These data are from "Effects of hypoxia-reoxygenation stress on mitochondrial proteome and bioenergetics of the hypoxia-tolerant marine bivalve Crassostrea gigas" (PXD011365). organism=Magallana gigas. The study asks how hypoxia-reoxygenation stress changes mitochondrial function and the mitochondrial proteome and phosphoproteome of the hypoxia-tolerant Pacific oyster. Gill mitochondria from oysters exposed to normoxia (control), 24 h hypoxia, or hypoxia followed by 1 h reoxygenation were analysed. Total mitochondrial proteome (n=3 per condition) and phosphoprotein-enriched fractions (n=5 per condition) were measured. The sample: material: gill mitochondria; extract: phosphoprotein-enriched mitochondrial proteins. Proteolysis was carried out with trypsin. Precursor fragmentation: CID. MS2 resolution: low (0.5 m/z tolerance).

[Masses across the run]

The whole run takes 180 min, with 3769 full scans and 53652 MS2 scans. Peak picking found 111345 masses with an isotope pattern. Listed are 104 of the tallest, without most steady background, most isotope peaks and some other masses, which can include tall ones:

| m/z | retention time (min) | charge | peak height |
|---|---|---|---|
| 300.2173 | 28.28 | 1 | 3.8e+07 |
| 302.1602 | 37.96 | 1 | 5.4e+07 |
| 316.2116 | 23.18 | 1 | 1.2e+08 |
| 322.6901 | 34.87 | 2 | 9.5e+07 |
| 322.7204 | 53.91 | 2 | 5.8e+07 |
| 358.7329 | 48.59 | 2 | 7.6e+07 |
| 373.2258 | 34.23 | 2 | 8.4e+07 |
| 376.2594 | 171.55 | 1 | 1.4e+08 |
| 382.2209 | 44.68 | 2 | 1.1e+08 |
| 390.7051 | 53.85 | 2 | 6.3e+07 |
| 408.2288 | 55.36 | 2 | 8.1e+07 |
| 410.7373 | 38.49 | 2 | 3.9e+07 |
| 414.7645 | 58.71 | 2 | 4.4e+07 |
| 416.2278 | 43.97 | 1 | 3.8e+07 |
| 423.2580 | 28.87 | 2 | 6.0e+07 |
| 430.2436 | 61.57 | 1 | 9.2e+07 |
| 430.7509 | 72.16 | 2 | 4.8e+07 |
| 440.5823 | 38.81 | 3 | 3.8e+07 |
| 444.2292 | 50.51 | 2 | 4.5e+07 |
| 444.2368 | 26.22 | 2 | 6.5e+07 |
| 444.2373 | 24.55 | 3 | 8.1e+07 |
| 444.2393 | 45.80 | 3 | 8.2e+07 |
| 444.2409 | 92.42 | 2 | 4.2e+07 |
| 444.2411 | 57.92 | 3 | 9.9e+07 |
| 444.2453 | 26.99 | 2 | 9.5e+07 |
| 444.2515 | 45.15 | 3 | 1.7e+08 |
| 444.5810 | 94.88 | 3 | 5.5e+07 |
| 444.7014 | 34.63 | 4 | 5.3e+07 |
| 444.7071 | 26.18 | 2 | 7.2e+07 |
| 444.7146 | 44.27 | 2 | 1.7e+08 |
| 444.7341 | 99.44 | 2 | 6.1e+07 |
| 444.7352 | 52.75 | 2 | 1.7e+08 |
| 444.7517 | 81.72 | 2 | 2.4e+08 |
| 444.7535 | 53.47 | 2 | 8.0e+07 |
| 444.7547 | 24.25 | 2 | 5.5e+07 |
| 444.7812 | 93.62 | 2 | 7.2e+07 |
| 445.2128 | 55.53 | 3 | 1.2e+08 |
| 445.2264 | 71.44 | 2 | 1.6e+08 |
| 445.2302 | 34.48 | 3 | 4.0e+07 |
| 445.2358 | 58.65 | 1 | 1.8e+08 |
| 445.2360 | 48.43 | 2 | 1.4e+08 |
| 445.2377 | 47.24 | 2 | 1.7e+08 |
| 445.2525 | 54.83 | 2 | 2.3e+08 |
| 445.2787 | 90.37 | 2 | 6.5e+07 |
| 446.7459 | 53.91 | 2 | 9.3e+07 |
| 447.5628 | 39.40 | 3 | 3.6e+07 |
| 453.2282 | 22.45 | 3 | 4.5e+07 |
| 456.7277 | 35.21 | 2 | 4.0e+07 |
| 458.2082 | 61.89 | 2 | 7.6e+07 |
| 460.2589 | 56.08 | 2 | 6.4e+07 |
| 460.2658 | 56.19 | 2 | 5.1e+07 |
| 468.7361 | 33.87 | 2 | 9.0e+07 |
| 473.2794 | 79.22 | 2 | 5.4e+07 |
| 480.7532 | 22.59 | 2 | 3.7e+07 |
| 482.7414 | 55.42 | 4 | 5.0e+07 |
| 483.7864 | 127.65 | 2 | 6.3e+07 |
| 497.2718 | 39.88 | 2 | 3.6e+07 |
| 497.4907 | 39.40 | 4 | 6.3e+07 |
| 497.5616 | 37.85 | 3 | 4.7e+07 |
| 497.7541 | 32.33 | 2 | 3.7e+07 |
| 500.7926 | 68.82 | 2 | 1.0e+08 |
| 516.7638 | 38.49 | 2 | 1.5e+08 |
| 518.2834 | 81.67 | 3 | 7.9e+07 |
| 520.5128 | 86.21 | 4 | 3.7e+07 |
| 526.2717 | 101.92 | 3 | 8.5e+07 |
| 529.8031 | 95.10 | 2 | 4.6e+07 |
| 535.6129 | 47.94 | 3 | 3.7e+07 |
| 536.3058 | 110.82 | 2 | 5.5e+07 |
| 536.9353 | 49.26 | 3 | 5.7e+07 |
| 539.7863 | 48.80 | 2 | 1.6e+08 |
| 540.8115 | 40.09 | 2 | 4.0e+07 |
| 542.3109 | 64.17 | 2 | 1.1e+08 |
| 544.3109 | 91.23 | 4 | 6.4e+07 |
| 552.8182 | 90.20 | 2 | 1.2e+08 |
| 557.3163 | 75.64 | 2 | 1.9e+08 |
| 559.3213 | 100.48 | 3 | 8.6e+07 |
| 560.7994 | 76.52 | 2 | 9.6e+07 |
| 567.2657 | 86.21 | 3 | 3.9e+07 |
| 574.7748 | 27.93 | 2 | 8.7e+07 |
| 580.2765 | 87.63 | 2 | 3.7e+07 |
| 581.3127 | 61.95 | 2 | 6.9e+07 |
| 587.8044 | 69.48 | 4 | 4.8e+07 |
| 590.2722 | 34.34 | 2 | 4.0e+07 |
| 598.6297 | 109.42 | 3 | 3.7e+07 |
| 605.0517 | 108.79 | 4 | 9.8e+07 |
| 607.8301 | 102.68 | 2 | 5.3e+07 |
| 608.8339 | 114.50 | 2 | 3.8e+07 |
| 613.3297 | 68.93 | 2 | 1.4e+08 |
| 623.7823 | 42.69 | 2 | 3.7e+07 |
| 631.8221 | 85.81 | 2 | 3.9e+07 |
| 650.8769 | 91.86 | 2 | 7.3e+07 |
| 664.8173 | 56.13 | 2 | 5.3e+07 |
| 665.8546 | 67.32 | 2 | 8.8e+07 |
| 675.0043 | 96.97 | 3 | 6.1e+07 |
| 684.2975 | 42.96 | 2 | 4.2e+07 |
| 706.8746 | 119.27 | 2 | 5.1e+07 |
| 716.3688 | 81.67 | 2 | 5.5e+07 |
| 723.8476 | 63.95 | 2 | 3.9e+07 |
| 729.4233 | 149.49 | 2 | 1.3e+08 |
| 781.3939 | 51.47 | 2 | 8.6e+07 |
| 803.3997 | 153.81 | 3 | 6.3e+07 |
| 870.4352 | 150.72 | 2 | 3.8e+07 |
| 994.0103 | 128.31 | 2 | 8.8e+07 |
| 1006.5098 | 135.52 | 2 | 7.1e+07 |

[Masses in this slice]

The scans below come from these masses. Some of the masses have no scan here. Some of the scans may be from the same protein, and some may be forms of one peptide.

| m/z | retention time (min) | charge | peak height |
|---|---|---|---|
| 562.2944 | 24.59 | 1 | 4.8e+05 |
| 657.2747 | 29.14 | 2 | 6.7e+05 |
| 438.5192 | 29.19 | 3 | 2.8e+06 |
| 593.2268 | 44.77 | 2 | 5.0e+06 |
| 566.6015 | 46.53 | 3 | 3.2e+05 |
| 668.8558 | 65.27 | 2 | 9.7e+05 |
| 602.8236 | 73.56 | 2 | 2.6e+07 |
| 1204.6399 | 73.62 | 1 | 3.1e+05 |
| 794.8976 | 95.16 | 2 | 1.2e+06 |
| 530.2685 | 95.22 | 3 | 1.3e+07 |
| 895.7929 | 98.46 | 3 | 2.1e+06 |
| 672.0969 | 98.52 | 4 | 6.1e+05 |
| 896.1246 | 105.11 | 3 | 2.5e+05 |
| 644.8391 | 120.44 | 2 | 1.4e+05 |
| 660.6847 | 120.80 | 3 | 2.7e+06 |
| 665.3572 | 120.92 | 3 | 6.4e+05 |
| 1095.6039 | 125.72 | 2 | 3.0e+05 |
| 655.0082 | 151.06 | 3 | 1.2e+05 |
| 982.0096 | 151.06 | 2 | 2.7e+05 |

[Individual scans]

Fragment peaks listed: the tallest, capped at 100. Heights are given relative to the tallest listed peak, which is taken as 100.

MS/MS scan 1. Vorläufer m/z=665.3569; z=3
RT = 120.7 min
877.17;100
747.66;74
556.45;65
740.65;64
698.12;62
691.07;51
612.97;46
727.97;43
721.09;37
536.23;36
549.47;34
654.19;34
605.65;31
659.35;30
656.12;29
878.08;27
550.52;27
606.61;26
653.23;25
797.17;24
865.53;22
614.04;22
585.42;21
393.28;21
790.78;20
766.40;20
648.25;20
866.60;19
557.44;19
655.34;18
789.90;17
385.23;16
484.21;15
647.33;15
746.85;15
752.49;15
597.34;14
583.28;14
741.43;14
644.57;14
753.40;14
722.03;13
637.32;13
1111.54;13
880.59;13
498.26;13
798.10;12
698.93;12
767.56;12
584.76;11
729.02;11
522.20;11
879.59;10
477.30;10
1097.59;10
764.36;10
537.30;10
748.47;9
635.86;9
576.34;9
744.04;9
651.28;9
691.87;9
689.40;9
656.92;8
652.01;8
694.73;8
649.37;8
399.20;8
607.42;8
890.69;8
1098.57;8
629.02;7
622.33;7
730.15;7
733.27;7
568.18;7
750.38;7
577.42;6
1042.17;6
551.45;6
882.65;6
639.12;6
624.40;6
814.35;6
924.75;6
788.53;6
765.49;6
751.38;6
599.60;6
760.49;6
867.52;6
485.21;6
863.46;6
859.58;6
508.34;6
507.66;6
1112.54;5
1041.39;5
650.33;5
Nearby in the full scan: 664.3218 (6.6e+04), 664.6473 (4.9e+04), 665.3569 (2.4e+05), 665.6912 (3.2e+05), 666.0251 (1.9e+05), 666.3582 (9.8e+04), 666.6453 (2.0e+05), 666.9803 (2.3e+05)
Best candidate: QLC[+57.0215]VVAVLPHILDC[+71.0371]QSK, probability 70%
Assignments: 484.21 b4-NH3, 485.21 b4-NH3 isotope, 507.66 y8^2+, 536.23 y4, 537.30 y4 isotope, 556.45 y9^2+, 583.28 b5-NH3, 612.97 y10^2+, 651.28 y5, 698.12 y12^2+, 721.09 b13-H2O^2+, 747.66 y13^2+, 752.49 b7-H2O, 764.36 y6, 765.49 y6 isotope, 797.17 y14^2+, 877.17 y15^2+, 1111.54 y9, 1112.54 y9 isotope

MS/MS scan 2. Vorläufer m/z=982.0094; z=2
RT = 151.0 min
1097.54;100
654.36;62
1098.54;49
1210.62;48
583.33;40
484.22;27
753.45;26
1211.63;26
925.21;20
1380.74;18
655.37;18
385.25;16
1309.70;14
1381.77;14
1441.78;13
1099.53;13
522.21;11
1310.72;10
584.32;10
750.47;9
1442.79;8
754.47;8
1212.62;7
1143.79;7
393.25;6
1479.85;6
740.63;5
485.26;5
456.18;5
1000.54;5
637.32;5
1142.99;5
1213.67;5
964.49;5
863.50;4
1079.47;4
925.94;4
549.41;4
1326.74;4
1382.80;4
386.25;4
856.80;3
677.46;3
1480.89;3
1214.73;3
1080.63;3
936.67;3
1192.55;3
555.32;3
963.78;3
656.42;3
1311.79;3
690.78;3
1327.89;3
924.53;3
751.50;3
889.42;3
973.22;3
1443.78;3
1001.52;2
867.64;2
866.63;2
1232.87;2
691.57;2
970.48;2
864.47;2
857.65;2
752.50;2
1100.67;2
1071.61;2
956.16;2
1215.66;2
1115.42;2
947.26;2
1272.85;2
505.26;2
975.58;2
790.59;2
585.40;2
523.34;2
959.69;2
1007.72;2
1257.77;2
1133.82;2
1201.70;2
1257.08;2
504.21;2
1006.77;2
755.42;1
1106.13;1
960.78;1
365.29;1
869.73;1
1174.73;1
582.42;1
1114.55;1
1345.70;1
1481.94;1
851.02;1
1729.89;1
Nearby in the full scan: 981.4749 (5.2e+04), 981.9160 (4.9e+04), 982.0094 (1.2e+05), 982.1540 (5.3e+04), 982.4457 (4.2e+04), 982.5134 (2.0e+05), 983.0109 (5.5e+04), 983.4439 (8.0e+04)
Best candidate: [-17.0265]-QLC[+57.0215]VVAVLPHILDC[+57.0215]QSK, probability 99%
Assignments: 385.25 b3, 386.25 b3 isotope, 456.18 a4, 484.22 b4, 485.26 b4 isotope, 522.21 y4, 523.34 y4 isotope, 549.41 y9^2+, 555.32 a5, 583.33 b5, 584.32 b5 isotope, 654.36 b6, 655.37 b6 isotope, 750.47 y6, 751.50 y6 isotope, 753.45 b7, 754.47 b7 isotope, 863.50 y7, 864.47 y7 isotope, 866.63 b8, 1000.54 y8, 1001.52 y8 isotope, 1079.47 y9-H2O, 1080.63 y9-H2O isotope, 1097.54 y9, 1098.54 y9 isotope, 1192.55 y10-H2O, 1210.62 y10, 1211.63 y10 isotope, 1213.67 b11, 1214.73 b11 isotope, 1309.70 y11, 1310.72 y11 isotope, 1326.74 b12, 1327.89 b12 isotope, 1380.74 y12, 1381.77 y12 isotope, 1441.78 b13, 1442.79 b13 isotope, 1479.85 y13, 1480.89 y13 isotope, 1729.89 b15

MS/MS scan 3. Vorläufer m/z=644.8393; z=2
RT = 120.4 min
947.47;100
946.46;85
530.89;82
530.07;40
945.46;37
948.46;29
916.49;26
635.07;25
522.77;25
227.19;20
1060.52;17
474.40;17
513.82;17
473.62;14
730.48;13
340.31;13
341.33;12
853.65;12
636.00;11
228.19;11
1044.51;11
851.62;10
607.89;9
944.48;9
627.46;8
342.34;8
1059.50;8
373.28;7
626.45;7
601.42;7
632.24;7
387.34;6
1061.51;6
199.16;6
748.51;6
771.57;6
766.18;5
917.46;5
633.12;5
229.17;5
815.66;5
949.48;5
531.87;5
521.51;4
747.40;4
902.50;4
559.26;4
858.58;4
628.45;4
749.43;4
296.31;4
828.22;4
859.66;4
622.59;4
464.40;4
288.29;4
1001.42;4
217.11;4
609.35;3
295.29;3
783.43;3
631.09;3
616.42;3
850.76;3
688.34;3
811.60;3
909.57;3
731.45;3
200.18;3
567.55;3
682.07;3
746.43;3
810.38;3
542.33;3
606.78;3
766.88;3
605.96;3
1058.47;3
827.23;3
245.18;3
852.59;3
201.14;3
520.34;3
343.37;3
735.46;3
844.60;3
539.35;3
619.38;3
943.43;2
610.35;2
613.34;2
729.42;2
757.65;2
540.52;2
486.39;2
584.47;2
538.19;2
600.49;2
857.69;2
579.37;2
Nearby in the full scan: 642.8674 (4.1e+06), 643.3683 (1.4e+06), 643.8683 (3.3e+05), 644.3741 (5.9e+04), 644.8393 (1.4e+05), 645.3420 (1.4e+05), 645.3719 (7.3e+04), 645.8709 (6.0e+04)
Best candidate: MIQWEDVVLR, probability 90%
Assignments: 217.11 a2, 227.19 b2-H2O, 245.18 b2, 288.29 y2, 373.28 b3, 387.34 y3, 486.39 y4, 513.82 y8-H2O^2+, 522.77 y8^2+, 542.33 b4-NH3, 559.26 b4, 601.42 y5, 688.34 b5, 730.48 y6, 731.45 y6 isotope, 902.50 b7, 916.49 y7, 917.46 y7 isotope, 1001.42 b8, 1044.51 y8

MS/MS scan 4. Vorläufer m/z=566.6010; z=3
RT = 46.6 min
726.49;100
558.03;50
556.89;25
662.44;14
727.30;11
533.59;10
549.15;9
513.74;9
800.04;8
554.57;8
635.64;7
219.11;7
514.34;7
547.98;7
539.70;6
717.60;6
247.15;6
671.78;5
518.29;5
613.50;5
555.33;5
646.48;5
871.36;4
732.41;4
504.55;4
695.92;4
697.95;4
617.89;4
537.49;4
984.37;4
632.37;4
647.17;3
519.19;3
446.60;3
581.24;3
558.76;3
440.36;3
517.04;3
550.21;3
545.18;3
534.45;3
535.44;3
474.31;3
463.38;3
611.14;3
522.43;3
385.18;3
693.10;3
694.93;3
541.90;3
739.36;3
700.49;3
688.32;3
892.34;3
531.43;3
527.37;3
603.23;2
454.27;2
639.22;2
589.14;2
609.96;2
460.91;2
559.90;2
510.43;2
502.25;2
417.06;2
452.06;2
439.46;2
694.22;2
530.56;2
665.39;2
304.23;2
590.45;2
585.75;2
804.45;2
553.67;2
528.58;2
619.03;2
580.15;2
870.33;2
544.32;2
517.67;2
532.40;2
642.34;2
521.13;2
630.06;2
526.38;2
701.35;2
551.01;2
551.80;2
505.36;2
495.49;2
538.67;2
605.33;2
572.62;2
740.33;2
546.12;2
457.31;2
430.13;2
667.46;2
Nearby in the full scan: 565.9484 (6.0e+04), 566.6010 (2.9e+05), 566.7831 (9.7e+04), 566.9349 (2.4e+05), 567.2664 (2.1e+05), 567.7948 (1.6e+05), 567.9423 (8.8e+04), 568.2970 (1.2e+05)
Best candidate: VFGANKN[+0.9840]SPSDYQGGR, probability 85%; alternatively VFGAN[+0.9840]KNSPSDYQGGR, probability 10%
The fragments leave the site open.
Assignments for the first candidate: 247.15 b2, 304.23 b3, 533.59 y15^3+, 662.44 y12^2+, 726.49 y14^2+, 732.41 b7

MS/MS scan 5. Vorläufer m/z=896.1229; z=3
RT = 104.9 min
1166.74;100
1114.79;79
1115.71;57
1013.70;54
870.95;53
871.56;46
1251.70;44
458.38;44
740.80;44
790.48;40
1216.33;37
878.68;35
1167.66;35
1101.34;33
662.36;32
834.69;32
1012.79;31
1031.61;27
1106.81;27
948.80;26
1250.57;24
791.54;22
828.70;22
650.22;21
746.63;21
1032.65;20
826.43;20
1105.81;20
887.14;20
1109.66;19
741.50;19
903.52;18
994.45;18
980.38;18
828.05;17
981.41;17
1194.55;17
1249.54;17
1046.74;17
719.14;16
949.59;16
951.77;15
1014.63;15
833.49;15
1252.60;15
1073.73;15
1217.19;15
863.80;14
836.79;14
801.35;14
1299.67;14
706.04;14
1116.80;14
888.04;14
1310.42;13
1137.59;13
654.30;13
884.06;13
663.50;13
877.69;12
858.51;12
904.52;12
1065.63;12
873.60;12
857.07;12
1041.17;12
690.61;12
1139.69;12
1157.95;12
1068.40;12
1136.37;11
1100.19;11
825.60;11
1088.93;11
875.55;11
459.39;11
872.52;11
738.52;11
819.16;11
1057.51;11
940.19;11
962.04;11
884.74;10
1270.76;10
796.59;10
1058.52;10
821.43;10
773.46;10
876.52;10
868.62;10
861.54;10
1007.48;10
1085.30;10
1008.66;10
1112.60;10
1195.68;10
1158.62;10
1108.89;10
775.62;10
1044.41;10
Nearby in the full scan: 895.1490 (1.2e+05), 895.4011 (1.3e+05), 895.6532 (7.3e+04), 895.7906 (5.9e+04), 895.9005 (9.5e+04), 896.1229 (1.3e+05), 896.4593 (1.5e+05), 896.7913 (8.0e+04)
Best candidate: IAAVN[+0.9840]ADEHQSLGGQYQIQGFPTIK, probability 55%; alternatively IAAVNADEHQ[+0.9840]SLGGQYQIQGFPTIK, probability 35%
The fragments leave the site open.
Assignments for the first candidate: 458.38 y4, 459.39 y4 isotope, 654.30 b13^2+, 662.36 y6, 663.50 y6 isotope, 690.61 y12^2+, 719.14 y13^2+, 773.46 y7-NH3, 775.62 y14^2+, 790.48 y7, 791.54 y7 isotope, 819.16 y15^2+, 903.52 y8, 904.52 y8 isotope, 951.77 y17^2+, 1012.79 b19^2+, 1031.61 y9, 1032.65 y9 isotope, 1073.73 y19^2+, 1137.59 b11, 1166.74 y21^2+, 1216.33 y22^2+, 1250.57 b12, 1251.70 y23^2+, 1270.76 b24^2+

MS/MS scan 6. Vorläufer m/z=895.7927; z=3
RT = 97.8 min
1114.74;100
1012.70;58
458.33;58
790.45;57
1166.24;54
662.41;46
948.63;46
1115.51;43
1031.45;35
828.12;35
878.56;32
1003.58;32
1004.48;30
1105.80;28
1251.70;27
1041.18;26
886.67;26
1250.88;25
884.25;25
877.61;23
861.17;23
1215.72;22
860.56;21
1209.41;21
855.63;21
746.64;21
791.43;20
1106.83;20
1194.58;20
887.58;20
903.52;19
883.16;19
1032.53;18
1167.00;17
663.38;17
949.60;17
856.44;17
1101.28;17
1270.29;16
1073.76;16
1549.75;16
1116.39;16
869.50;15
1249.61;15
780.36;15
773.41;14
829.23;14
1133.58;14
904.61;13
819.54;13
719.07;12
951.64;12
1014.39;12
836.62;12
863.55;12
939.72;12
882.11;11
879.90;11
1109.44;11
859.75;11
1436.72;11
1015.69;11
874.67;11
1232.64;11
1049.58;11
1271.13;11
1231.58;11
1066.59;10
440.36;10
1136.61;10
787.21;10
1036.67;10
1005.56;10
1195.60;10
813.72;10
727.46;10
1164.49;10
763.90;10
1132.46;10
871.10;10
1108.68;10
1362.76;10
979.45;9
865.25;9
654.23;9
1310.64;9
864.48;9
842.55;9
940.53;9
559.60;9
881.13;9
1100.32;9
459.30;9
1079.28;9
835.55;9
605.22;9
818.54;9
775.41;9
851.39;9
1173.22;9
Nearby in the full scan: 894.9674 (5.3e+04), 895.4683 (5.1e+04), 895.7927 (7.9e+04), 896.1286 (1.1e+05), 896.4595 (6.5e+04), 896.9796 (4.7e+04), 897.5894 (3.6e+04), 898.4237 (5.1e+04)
Best candidate: IAAVNADEHQSLGGQYQIQGFPTIK, probability 99%
Assignments: 458.33 y4, 459.30 y4 isotope, 605.22 y5, 662.41 y6, 663.38 y6 isotope, 719.07 y13^2+, 746.64 b15^2+, 775.41 y14^2+, 790.45 y7, 791.43 y7 isotope, 828.12 b16^2+, 883.16 y16^2+ or b17-H2O^2+, 903.52 y8, 904.61 y8 isotope, 948.63 b18^2+, 951.64 y17^2+, 1003.58 b19-H2O^2+, 1012.70 b19^2+, 1031.45 y9, 1032.53 y9 isotope, 1041.18 b20^2+, 1049.58 b10, 1073.76 y19^2+, 1114.74 b21^2+, 1136.61 b11, 1166.24 y21^2+, 1194.58 y10, 1195.60 y10 isotope, 1215.72 y22^2+, 1249.61 b12, 1270.29 b24^2+, 1436.72 y13, 1549.75 y14

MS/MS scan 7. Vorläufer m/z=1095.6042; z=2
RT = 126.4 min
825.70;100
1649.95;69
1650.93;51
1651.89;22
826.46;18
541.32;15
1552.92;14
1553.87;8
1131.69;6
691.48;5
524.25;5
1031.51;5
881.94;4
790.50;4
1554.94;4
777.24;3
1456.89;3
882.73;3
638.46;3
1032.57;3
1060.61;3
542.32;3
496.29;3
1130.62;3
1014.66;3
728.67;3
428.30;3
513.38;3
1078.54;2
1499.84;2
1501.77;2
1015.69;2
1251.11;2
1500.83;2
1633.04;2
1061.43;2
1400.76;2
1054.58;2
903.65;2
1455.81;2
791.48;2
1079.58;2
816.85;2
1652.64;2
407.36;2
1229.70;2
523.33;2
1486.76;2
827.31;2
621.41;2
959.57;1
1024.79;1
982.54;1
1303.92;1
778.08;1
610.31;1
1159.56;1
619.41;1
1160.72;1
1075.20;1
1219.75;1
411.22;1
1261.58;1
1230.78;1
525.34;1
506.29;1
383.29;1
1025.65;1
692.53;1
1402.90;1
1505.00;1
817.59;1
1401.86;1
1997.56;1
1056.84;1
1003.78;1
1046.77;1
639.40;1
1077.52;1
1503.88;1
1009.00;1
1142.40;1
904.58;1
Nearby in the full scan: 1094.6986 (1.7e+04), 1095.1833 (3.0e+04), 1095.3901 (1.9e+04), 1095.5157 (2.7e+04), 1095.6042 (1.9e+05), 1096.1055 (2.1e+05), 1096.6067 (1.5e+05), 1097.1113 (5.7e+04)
Best candidate: LAENLPPPEVVQIVSQDTIK, probability 99%
Assignments: 428.30 b4, 513.38 a5, 524.25 b5-NH3, 525.34 b5-NH3 isotope, 541.32 b5, 542.32 b5 isotope, 638.46 b6, 639.40 b6 isotope, 691.48 y6, 692.53 y6 isotope, 728.67 y13^2+, 777.24 y14^2+, 790.50 y7, 791.48 y7 isotope, 825.70 y15^2+, 881.94 y16^2+, 1014.66 y9-NH3, 1031.51 y9, 1060.61 b10, 1061.43 b10 isotope, 1130.62 y10, 1131.69 a11, 1499.84 b14, 1500.83 b14 isotope, 1552.92 y14, 1553.87 y14 isotope, 1633.04 y15-NH3, 1649.95 y15, 1650.93 y15 isotope

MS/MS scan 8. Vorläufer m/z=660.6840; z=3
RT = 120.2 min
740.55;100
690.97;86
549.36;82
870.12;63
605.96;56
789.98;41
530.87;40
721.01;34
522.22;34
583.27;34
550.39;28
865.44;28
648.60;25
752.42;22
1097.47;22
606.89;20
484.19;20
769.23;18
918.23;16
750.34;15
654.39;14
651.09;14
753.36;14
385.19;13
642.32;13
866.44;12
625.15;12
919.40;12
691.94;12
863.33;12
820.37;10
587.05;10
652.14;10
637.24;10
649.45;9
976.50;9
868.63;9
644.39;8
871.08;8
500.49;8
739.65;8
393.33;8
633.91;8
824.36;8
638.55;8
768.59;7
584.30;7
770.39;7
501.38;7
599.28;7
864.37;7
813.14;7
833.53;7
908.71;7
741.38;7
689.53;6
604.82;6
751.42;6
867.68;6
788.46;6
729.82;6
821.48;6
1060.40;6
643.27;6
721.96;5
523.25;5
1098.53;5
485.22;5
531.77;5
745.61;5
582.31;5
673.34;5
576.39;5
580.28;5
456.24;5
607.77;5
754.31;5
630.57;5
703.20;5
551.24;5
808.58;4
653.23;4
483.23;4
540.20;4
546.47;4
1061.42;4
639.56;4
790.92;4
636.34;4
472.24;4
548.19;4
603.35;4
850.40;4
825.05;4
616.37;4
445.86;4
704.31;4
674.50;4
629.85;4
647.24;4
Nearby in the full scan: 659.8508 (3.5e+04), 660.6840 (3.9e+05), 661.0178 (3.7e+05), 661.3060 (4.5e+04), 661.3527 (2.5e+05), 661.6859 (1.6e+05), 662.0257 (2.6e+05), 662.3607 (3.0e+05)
Compared with scan 2, this peptide measures about 17.03 Da heavier. The peaks in common include that scan's y4, y6, y7, y9 and y9^2+.
Best candidate: QLC[+57.0215]VVAVLPHILDC[+57.0215]QSK, probability 99%
Assignments: 385.19 b3-NH3, 484.19 b4-NH3, 485.22 b4-NH3 isotope, 522.22 y4, 523.25 y4 isotope, 549.36 y9^2+, 605.96 y10^2+, 637.24 y5, 654.39 b6-NH3, 690.97 y12^2+, 721.01 b13-H2O^2+, 740.55 y13^2+, 750.34 y6, 751.42 y6 isotope, 752.42 b7-H2O, 753.36 b7-H2O isotope, 789.98 y14^2+, 863.33 y7, 864.37 y7 isotope, 870.12 y15^2+, 1097.47 y9, 1098.53 y9 isotope

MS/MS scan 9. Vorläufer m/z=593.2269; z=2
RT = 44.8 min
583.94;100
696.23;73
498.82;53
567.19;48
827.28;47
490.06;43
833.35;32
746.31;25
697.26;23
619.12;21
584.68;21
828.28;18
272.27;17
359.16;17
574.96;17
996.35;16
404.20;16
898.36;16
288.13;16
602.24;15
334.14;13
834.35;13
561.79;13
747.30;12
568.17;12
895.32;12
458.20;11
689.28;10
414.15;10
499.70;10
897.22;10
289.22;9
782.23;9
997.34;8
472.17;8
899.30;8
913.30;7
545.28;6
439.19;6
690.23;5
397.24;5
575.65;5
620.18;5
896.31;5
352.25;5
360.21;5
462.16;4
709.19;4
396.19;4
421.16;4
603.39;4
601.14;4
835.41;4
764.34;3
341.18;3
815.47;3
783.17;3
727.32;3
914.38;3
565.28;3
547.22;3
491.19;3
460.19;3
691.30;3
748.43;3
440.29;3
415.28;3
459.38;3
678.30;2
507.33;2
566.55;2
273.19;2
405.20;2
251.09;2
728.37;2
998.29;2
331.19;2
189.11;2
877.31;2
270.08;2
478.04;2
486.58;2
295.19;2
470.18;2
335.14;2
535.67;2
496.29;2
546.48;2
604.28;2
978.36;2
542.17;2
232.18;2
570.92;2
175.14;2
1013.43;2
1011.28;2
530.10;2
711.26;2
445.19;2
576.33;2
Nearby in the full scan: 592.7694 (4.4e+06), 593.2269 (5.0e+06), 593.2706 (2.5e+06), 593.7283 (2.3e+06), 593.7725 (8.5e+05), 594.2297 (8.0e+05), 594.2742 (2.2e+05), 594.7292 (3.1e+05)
Best candidate: DGDAMEYDGGR, probability 99%
Assignments: 270.08 b3-H2O, 288.13 b3, 359.16 b4, 360.21 b4 isotope, 404.20 y4, 405.20 y4 isotope, 414.15 y7^2+, 462.16 a5, 472.17 b5-H2O, 490.06 b5, 491.19 b5 isotope, 567.19 y5, 568.17 y5 isotope, 583.94 precursor-H2O^2+, 601.14 b6-H2O, 619.12 b6, 620.18 b6 isotope, 678.30 y6-H2O, 696.23 y6, 697.26 y6 isotope, 782.23 b7, 783.17 b7 isotope, 827.28 y7, 828.28 y7 isotope, 897.22 b8, 898.36 y8, 899.30 y8 isotope, 996.35 y9-NH3, 997.34 y9-NH3 isotope, 1011.28 b10

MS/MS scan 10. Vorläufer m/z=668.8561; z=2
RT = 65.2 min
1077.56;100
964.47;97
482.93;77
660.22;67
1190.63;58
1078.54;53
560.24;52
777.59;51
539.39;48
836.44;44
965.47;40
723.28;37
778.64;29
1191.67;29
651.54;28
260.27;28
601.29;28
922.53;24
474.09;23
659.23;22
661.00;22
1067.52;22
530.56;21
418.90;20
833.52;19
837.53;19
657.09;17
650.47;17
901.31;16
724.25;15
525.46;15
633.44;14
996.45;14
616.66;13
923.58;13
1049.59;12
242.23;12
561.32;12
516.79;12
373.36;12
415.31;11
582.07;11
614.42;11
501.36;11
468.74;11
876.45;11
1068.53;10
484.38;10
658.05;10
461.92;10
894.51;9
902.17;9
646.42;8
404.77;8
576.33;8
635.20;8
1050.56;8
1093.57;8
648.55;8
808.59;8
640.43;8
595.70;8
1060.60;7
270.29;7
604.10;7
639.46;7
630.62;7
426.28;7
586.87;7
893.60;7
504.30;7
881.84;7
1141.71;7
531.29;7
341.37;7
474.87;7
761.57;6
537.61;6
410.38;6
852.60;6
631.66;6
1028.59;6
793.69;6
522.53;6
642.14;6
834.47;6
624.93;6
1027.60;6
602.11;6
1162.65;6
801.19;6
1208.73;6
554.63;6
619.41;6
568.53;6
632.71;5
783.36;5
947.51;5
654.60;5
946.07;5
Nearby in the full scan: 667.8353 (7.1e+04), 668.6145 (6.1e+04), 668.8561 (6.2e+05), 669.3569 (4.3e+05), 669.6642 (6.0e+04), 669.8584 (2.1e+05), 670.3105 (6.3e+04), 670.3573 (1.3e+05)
Best candidate: C[+71.0371]RNDYIQILK, probability 90%
Assignments: 242.23 y2-H2O, 260.27 y2, 373.36 y3, 418.90 b6^2+, 482.93 b7^2+, 484.38 y4-NH3, 501.36 y4, 539.39 b8^2+, 560.24 b4, 561.32 b4 isotope, 582.07 y9^2+, 614.42 y5, 660.22 precursor-H2O^2+, 723.28 b5, 724.25 b5 isotope, 777.59 y6, 778.64 y6 isotope, 836.44 b6, 837.53 b6 isotope, 947.51 b7-NH3, 964.47 b7, 965.47 b7 isotope, 1049.59 a8, 1060.60 b8-NH3, 1077.56 b8, 1078.54 b8 isotope, 1190.63 b9, 1191.67 b9 isotope

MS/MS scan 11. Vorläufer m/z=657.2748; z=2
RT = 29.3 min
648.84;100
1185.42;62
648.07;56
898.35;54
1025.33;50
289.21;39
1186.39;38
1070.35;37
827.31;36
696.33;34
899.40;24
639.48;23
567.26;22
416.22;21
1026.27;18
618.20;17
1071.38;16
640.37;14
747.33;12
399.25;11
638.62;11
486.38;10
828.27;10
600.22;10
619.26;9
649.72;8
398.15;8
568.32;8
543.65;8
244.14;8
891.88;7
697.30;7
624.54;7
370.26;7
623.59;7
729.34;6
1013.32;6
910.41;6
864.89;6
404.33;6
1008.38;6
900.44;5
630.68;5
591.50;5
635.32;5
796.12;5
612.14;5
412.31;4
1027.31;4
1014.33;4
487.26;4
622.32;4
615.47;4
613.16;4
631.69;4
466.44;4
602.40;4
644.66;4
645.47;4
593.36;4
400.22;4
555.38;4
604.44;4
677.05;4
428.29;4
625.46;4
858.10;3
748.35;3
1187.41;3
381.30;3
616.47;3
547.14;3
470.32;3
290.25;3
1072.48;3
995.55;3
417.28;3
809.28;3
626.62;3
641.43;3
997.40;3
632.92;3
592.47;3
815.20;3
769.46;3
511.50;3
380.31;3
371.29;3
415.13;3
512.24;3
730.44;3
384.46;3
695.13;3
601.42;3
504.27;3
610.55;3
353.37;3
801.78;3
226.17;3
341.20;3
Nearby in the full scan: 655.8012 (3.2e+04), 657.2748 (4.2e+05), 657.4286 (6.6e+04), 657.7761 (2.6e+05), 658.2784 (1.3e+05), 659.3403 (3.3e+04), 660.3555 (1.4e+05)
Compared with scan 9, the neutral mass is about 128.10 Da heavier. Shared peaks include scan 9's y5, y6, y7 and y8. Shifted by that mass: that scan's b3 to 416.22 (b4 here), b5 to 618.20 (b6 here), b6 to 747.33 (b7 here), b7 to 910.41 (b8 here), b8 to 1025.33 (b9 here).
Best candidate: KDGDAMEYDGGR, probability 99%
Assignments: 226.17 b2-H2O, 244.14 b2, 289.21 y3, 398.15 b4-H2O, 399.25 b4-NH3, 400.22 b4-NH3 isotope, 416.22 b4, 417.28 b4 isotope, 567.26 y5, 568.32 y5 isotope, 600.22 b6-H2O, 618.20 b6, 648.07 precursor-H2O^2+, 696.33 y6, 697.30 y6 isotope, 729.34 b7-H2O, 730.44 b7-H2O isotope, 747.33 b7, 748.35 b7 isotope, 809.28 y7-H2O, 827.31 y7, 828.27 y7 isotope, 898.35 y8, 899.40 y8 isotope, 910.41 b8, 997.40 a9, 1008.38 b9-NH3, 1013.32 y9, 1014.33 y9 isotope, 1025.33 b9, 1026.27 b9 isotope, 1070.35 y10, 1071.38 y10 isotope, 1185.42 y11, 1186.39 y11 isotope

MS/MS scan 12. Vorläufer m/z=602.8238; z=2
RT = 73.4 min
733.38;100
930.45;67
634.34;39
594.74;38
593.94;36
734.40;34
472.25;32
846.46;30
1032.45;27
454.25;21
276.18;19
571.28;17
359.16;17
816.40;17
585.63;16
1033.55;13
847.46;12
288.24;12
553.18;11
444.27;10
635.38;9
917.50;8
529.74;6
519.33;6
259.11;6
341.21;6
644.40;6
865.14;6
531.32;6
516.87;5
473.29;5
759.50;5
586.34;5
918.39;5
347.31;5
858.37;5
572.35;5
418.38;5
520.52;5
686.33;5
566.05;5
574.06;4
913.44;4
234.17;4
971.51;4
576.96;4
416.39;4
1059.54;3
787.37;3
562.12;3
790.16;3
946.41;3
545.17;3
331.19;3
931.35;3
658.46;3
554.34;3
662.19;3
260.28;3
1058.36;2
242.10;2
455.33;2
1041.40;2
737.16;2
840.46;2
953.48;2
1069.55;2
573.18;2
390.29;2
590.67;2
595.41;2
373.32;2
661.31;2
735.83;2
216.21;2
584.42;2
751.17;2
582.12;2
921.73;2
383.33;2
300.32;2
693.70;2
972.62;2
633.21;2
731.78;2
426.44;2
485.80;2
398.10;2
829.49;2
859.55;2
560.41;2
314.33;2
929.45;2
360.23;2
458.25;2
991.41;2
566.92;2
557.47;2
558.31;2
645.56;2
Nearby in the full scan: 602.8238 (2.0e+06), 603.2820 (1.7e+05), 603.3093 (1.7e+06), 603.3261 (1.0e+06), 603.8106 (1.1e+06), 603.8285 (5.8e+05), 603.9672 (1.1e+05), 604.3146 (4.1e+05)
Best candidate: TADAIVDTALSK, probability 99%
Assignments: 234.17 y2, 288.24 b3, 331.19 a4, 341.21 b4-H2O, 347.31 y3, 359.16 b4, 360.23 b4 isotope, 418.38 y4, 444.27 a5, 454.25 b5-H2O, 455.33 b5-H2O isotope, 472.25 b5, 473.29 b5 isotope, 519.33 y5, 553.18 b6-H2O, 554.34 b6-H2O isotope, 571.28 b6, 572.35 b6 isotope, 593.94 precursor-H2O^2+, 594.74 precursor-NH3^2+, 634.34 y6, 635.38 y6 isotope, 686.33 b7, 733.38 y7, 734.40 y7 isotope, 787.37 b8, 840.46 b9-H2O, 846.46 y8, 847.46 y8 isotope, 858.37 b9, 859.55 b9 isotope, 917.50 y9, 918.39 y9 isotope, 953.48 b10-H2O, 971.51 b10, 972.62 b10 isotope, 1032.45 y10, 1033.55 y10 isotope

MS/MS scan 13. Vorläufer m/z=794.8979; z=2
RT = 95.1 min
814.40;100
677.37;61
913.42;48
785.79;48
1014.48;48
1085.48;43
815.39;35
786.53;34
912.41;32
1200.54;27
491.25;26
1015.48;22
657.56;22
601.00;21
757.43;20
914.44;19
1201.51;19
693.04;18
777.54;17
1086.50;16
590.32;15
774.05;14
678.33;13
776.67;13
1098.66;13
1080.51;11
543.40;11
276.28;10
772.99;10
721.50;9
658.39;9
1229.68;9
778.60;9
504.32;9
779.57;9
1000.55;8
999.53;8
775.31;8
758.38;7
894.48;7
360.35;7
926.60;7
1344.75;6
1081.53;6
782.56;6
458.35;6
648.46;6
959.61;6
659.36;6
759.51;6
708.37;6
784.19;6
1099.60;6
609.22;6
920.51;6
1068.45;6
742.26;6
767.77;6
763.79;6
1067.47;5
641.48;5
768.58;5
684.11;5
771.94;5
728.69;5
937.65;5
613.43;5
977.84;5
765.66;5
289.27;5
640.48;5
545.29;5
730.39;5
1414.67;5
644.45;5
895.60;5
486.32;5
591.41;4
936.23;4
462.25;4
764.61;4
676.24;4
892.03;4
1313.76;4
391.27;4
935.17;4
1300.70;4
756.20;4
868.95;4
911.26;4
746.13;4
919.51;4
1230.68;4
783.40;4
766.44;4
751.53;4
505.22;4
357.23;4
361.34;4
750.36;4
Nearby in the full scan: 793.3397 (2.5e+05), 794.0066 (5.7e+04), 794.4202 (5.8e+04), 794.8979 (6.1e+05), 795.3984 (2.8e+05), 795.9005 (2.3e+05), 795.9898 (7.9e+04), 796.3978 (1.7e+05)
Best candidate: FGALDATVHSVMANR, probability 99%
Assignments: 276.28 b3, 289.27 y2, 486.32 b5-H2O, 491.25 y4, 504.32 b5, 505.22 b5 isotope, 543.40 y10^2+, 590.32 y5, 591.41 y5 isotope, 601.00 y11^2+, 657.56 y12^2+, 676.24 b7, 677.37 y6, 678.33 y6 isotope, 693.04 y13^2+, 721.50 y14^2+, 757.43 b8-H2O, 758.38 b8-H2O isotope, 775.31 b8, 785.79 precursor-H2O^2+, 814.40 y7, 815.39 y7 isotope, 894.48 b9-H2O, 895.60 b9-H2O isotope, 912.41 b9, 913.42 y8, 914.44 y8 isotope, 999.53 b10, 1014.48 y9, 1015.48 y9 isotope, 1067.47 y10-H2O, 1080.51 b11-H2O, 1081.53 b11-H2O isotope, 1085.48 y10, 1086.50 y10 isotope, 1098.66 b11, 1099.60 b11 isotope, 1200.54 y11, 1201.51 y11 isotope, 1229.68 b12, 1230.68 b12 isotope, 1300.70 b13, 1313.76 y12, 1414.67 b14

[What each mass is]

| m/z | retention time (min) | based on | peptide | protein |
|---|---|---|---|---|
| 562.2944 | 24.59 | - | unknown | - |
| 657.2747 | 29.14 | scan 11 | KDGDAMEYDGGR | protein disulfide-isomerase (A0A8W8MXV3) |
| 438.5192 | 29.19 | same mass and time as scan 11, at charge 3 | KDGDAMEYDGGR | protein disulfide-isomerase (A0A8W8MXV3) |
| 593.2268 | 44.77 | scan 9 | DGDAMEYDGGR | protein disulfide-isomerase (A0A8W8MXV3) |
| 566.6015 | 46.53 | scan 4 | VFGANKN[+0.9840]SPSDYQGGR (site uncertain) | protein disulfide-isomerase (A0A8W8MXV3) |
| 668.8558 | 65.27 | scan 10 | C[+71.0371]RNDYIQILK | protein disulfide-isomerase (A0A8W8MXV3) |
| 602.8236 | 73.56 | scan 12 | TADAIVDTALSK | protein disulfide-isomerase (A0A8W8MXV3) |
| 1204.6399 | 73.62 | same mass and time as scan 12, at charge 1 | TADAIVDTALSK | protein disulfide-isomerase (A0A8W8MXV3) |
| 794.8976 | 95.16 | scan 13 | FGALDATVHSVMANR | protein disulfide-isomerase (A0A8W8MXV3) |
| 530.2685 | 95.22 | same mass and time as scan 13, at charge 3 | FGALDATVHSVMANR | protein disulfide-isomerase (A0A8W8MXV3) |
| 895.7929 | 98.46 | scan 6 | IAAVNADEHQSLGGQYQIQGFPTIK | protein disulfide-isomerase (A0A8W8MXV3) |
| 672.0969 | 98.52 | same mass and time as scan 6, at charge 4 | IAAVNADEHQSLGGQYQIQGFPTIK | protein disulfide-isomerase (A0A8W8MXV3) |
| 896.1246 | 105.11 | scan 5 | IAAVN[+0.9840]ADEHQSLGGQYQIQGFPTIK (site uncertain) | protein disulfide-isomerase (A0A8W8MXV3) |
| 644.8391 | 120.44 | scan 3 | MIQWEDVVLR | E3 ubiquitin-protein ligase MARCHF5 (K1PUY1) |
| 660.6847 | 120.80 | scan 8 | QLC[+57.0215]VVAVLPHILDC[+57.0215]QSK | protein disulfide-isomerase (A0A8W8MXV3) |
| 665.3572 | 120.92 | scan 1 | QLC[+57.0215]VVAVLPHILDC[+71.0371]QSK (uncertain) | protein disulfide-isomerase (A0A8W8MXV3), if the peptide is right |
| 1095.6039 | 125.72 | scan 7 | LAENLPPPEVVQIVSQDTIK | protein disulfide-isomerase (A0A8W8MXV3) |
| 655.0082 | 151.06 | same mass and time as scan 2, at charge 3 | [-17.0265]-QLC[+57.0215]VVAVLPHILDC[+57.0215]QSK | protein disulfide-isomerase (A0A8W8MXV3) |
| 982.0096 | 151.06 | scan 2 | [-17.0265]-QLC[+57.0215]VVAVLPHILDC[+57.0215]QSK | protein disulfide-isomerase (A0A8W8MXV3) |

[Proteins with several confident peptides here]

- Scans 2, 4, 5, 6, 7, 8, 9, 10, 11, 12 and 13: 9 peptides of protein disulfide-isomerase (A0A8W8MXV3, Magallana gigas). These scans cover residues 92-144, 229-243, 260-271, 284-303 and 310-336 of its 454 residues. Scan 1 may belong here too.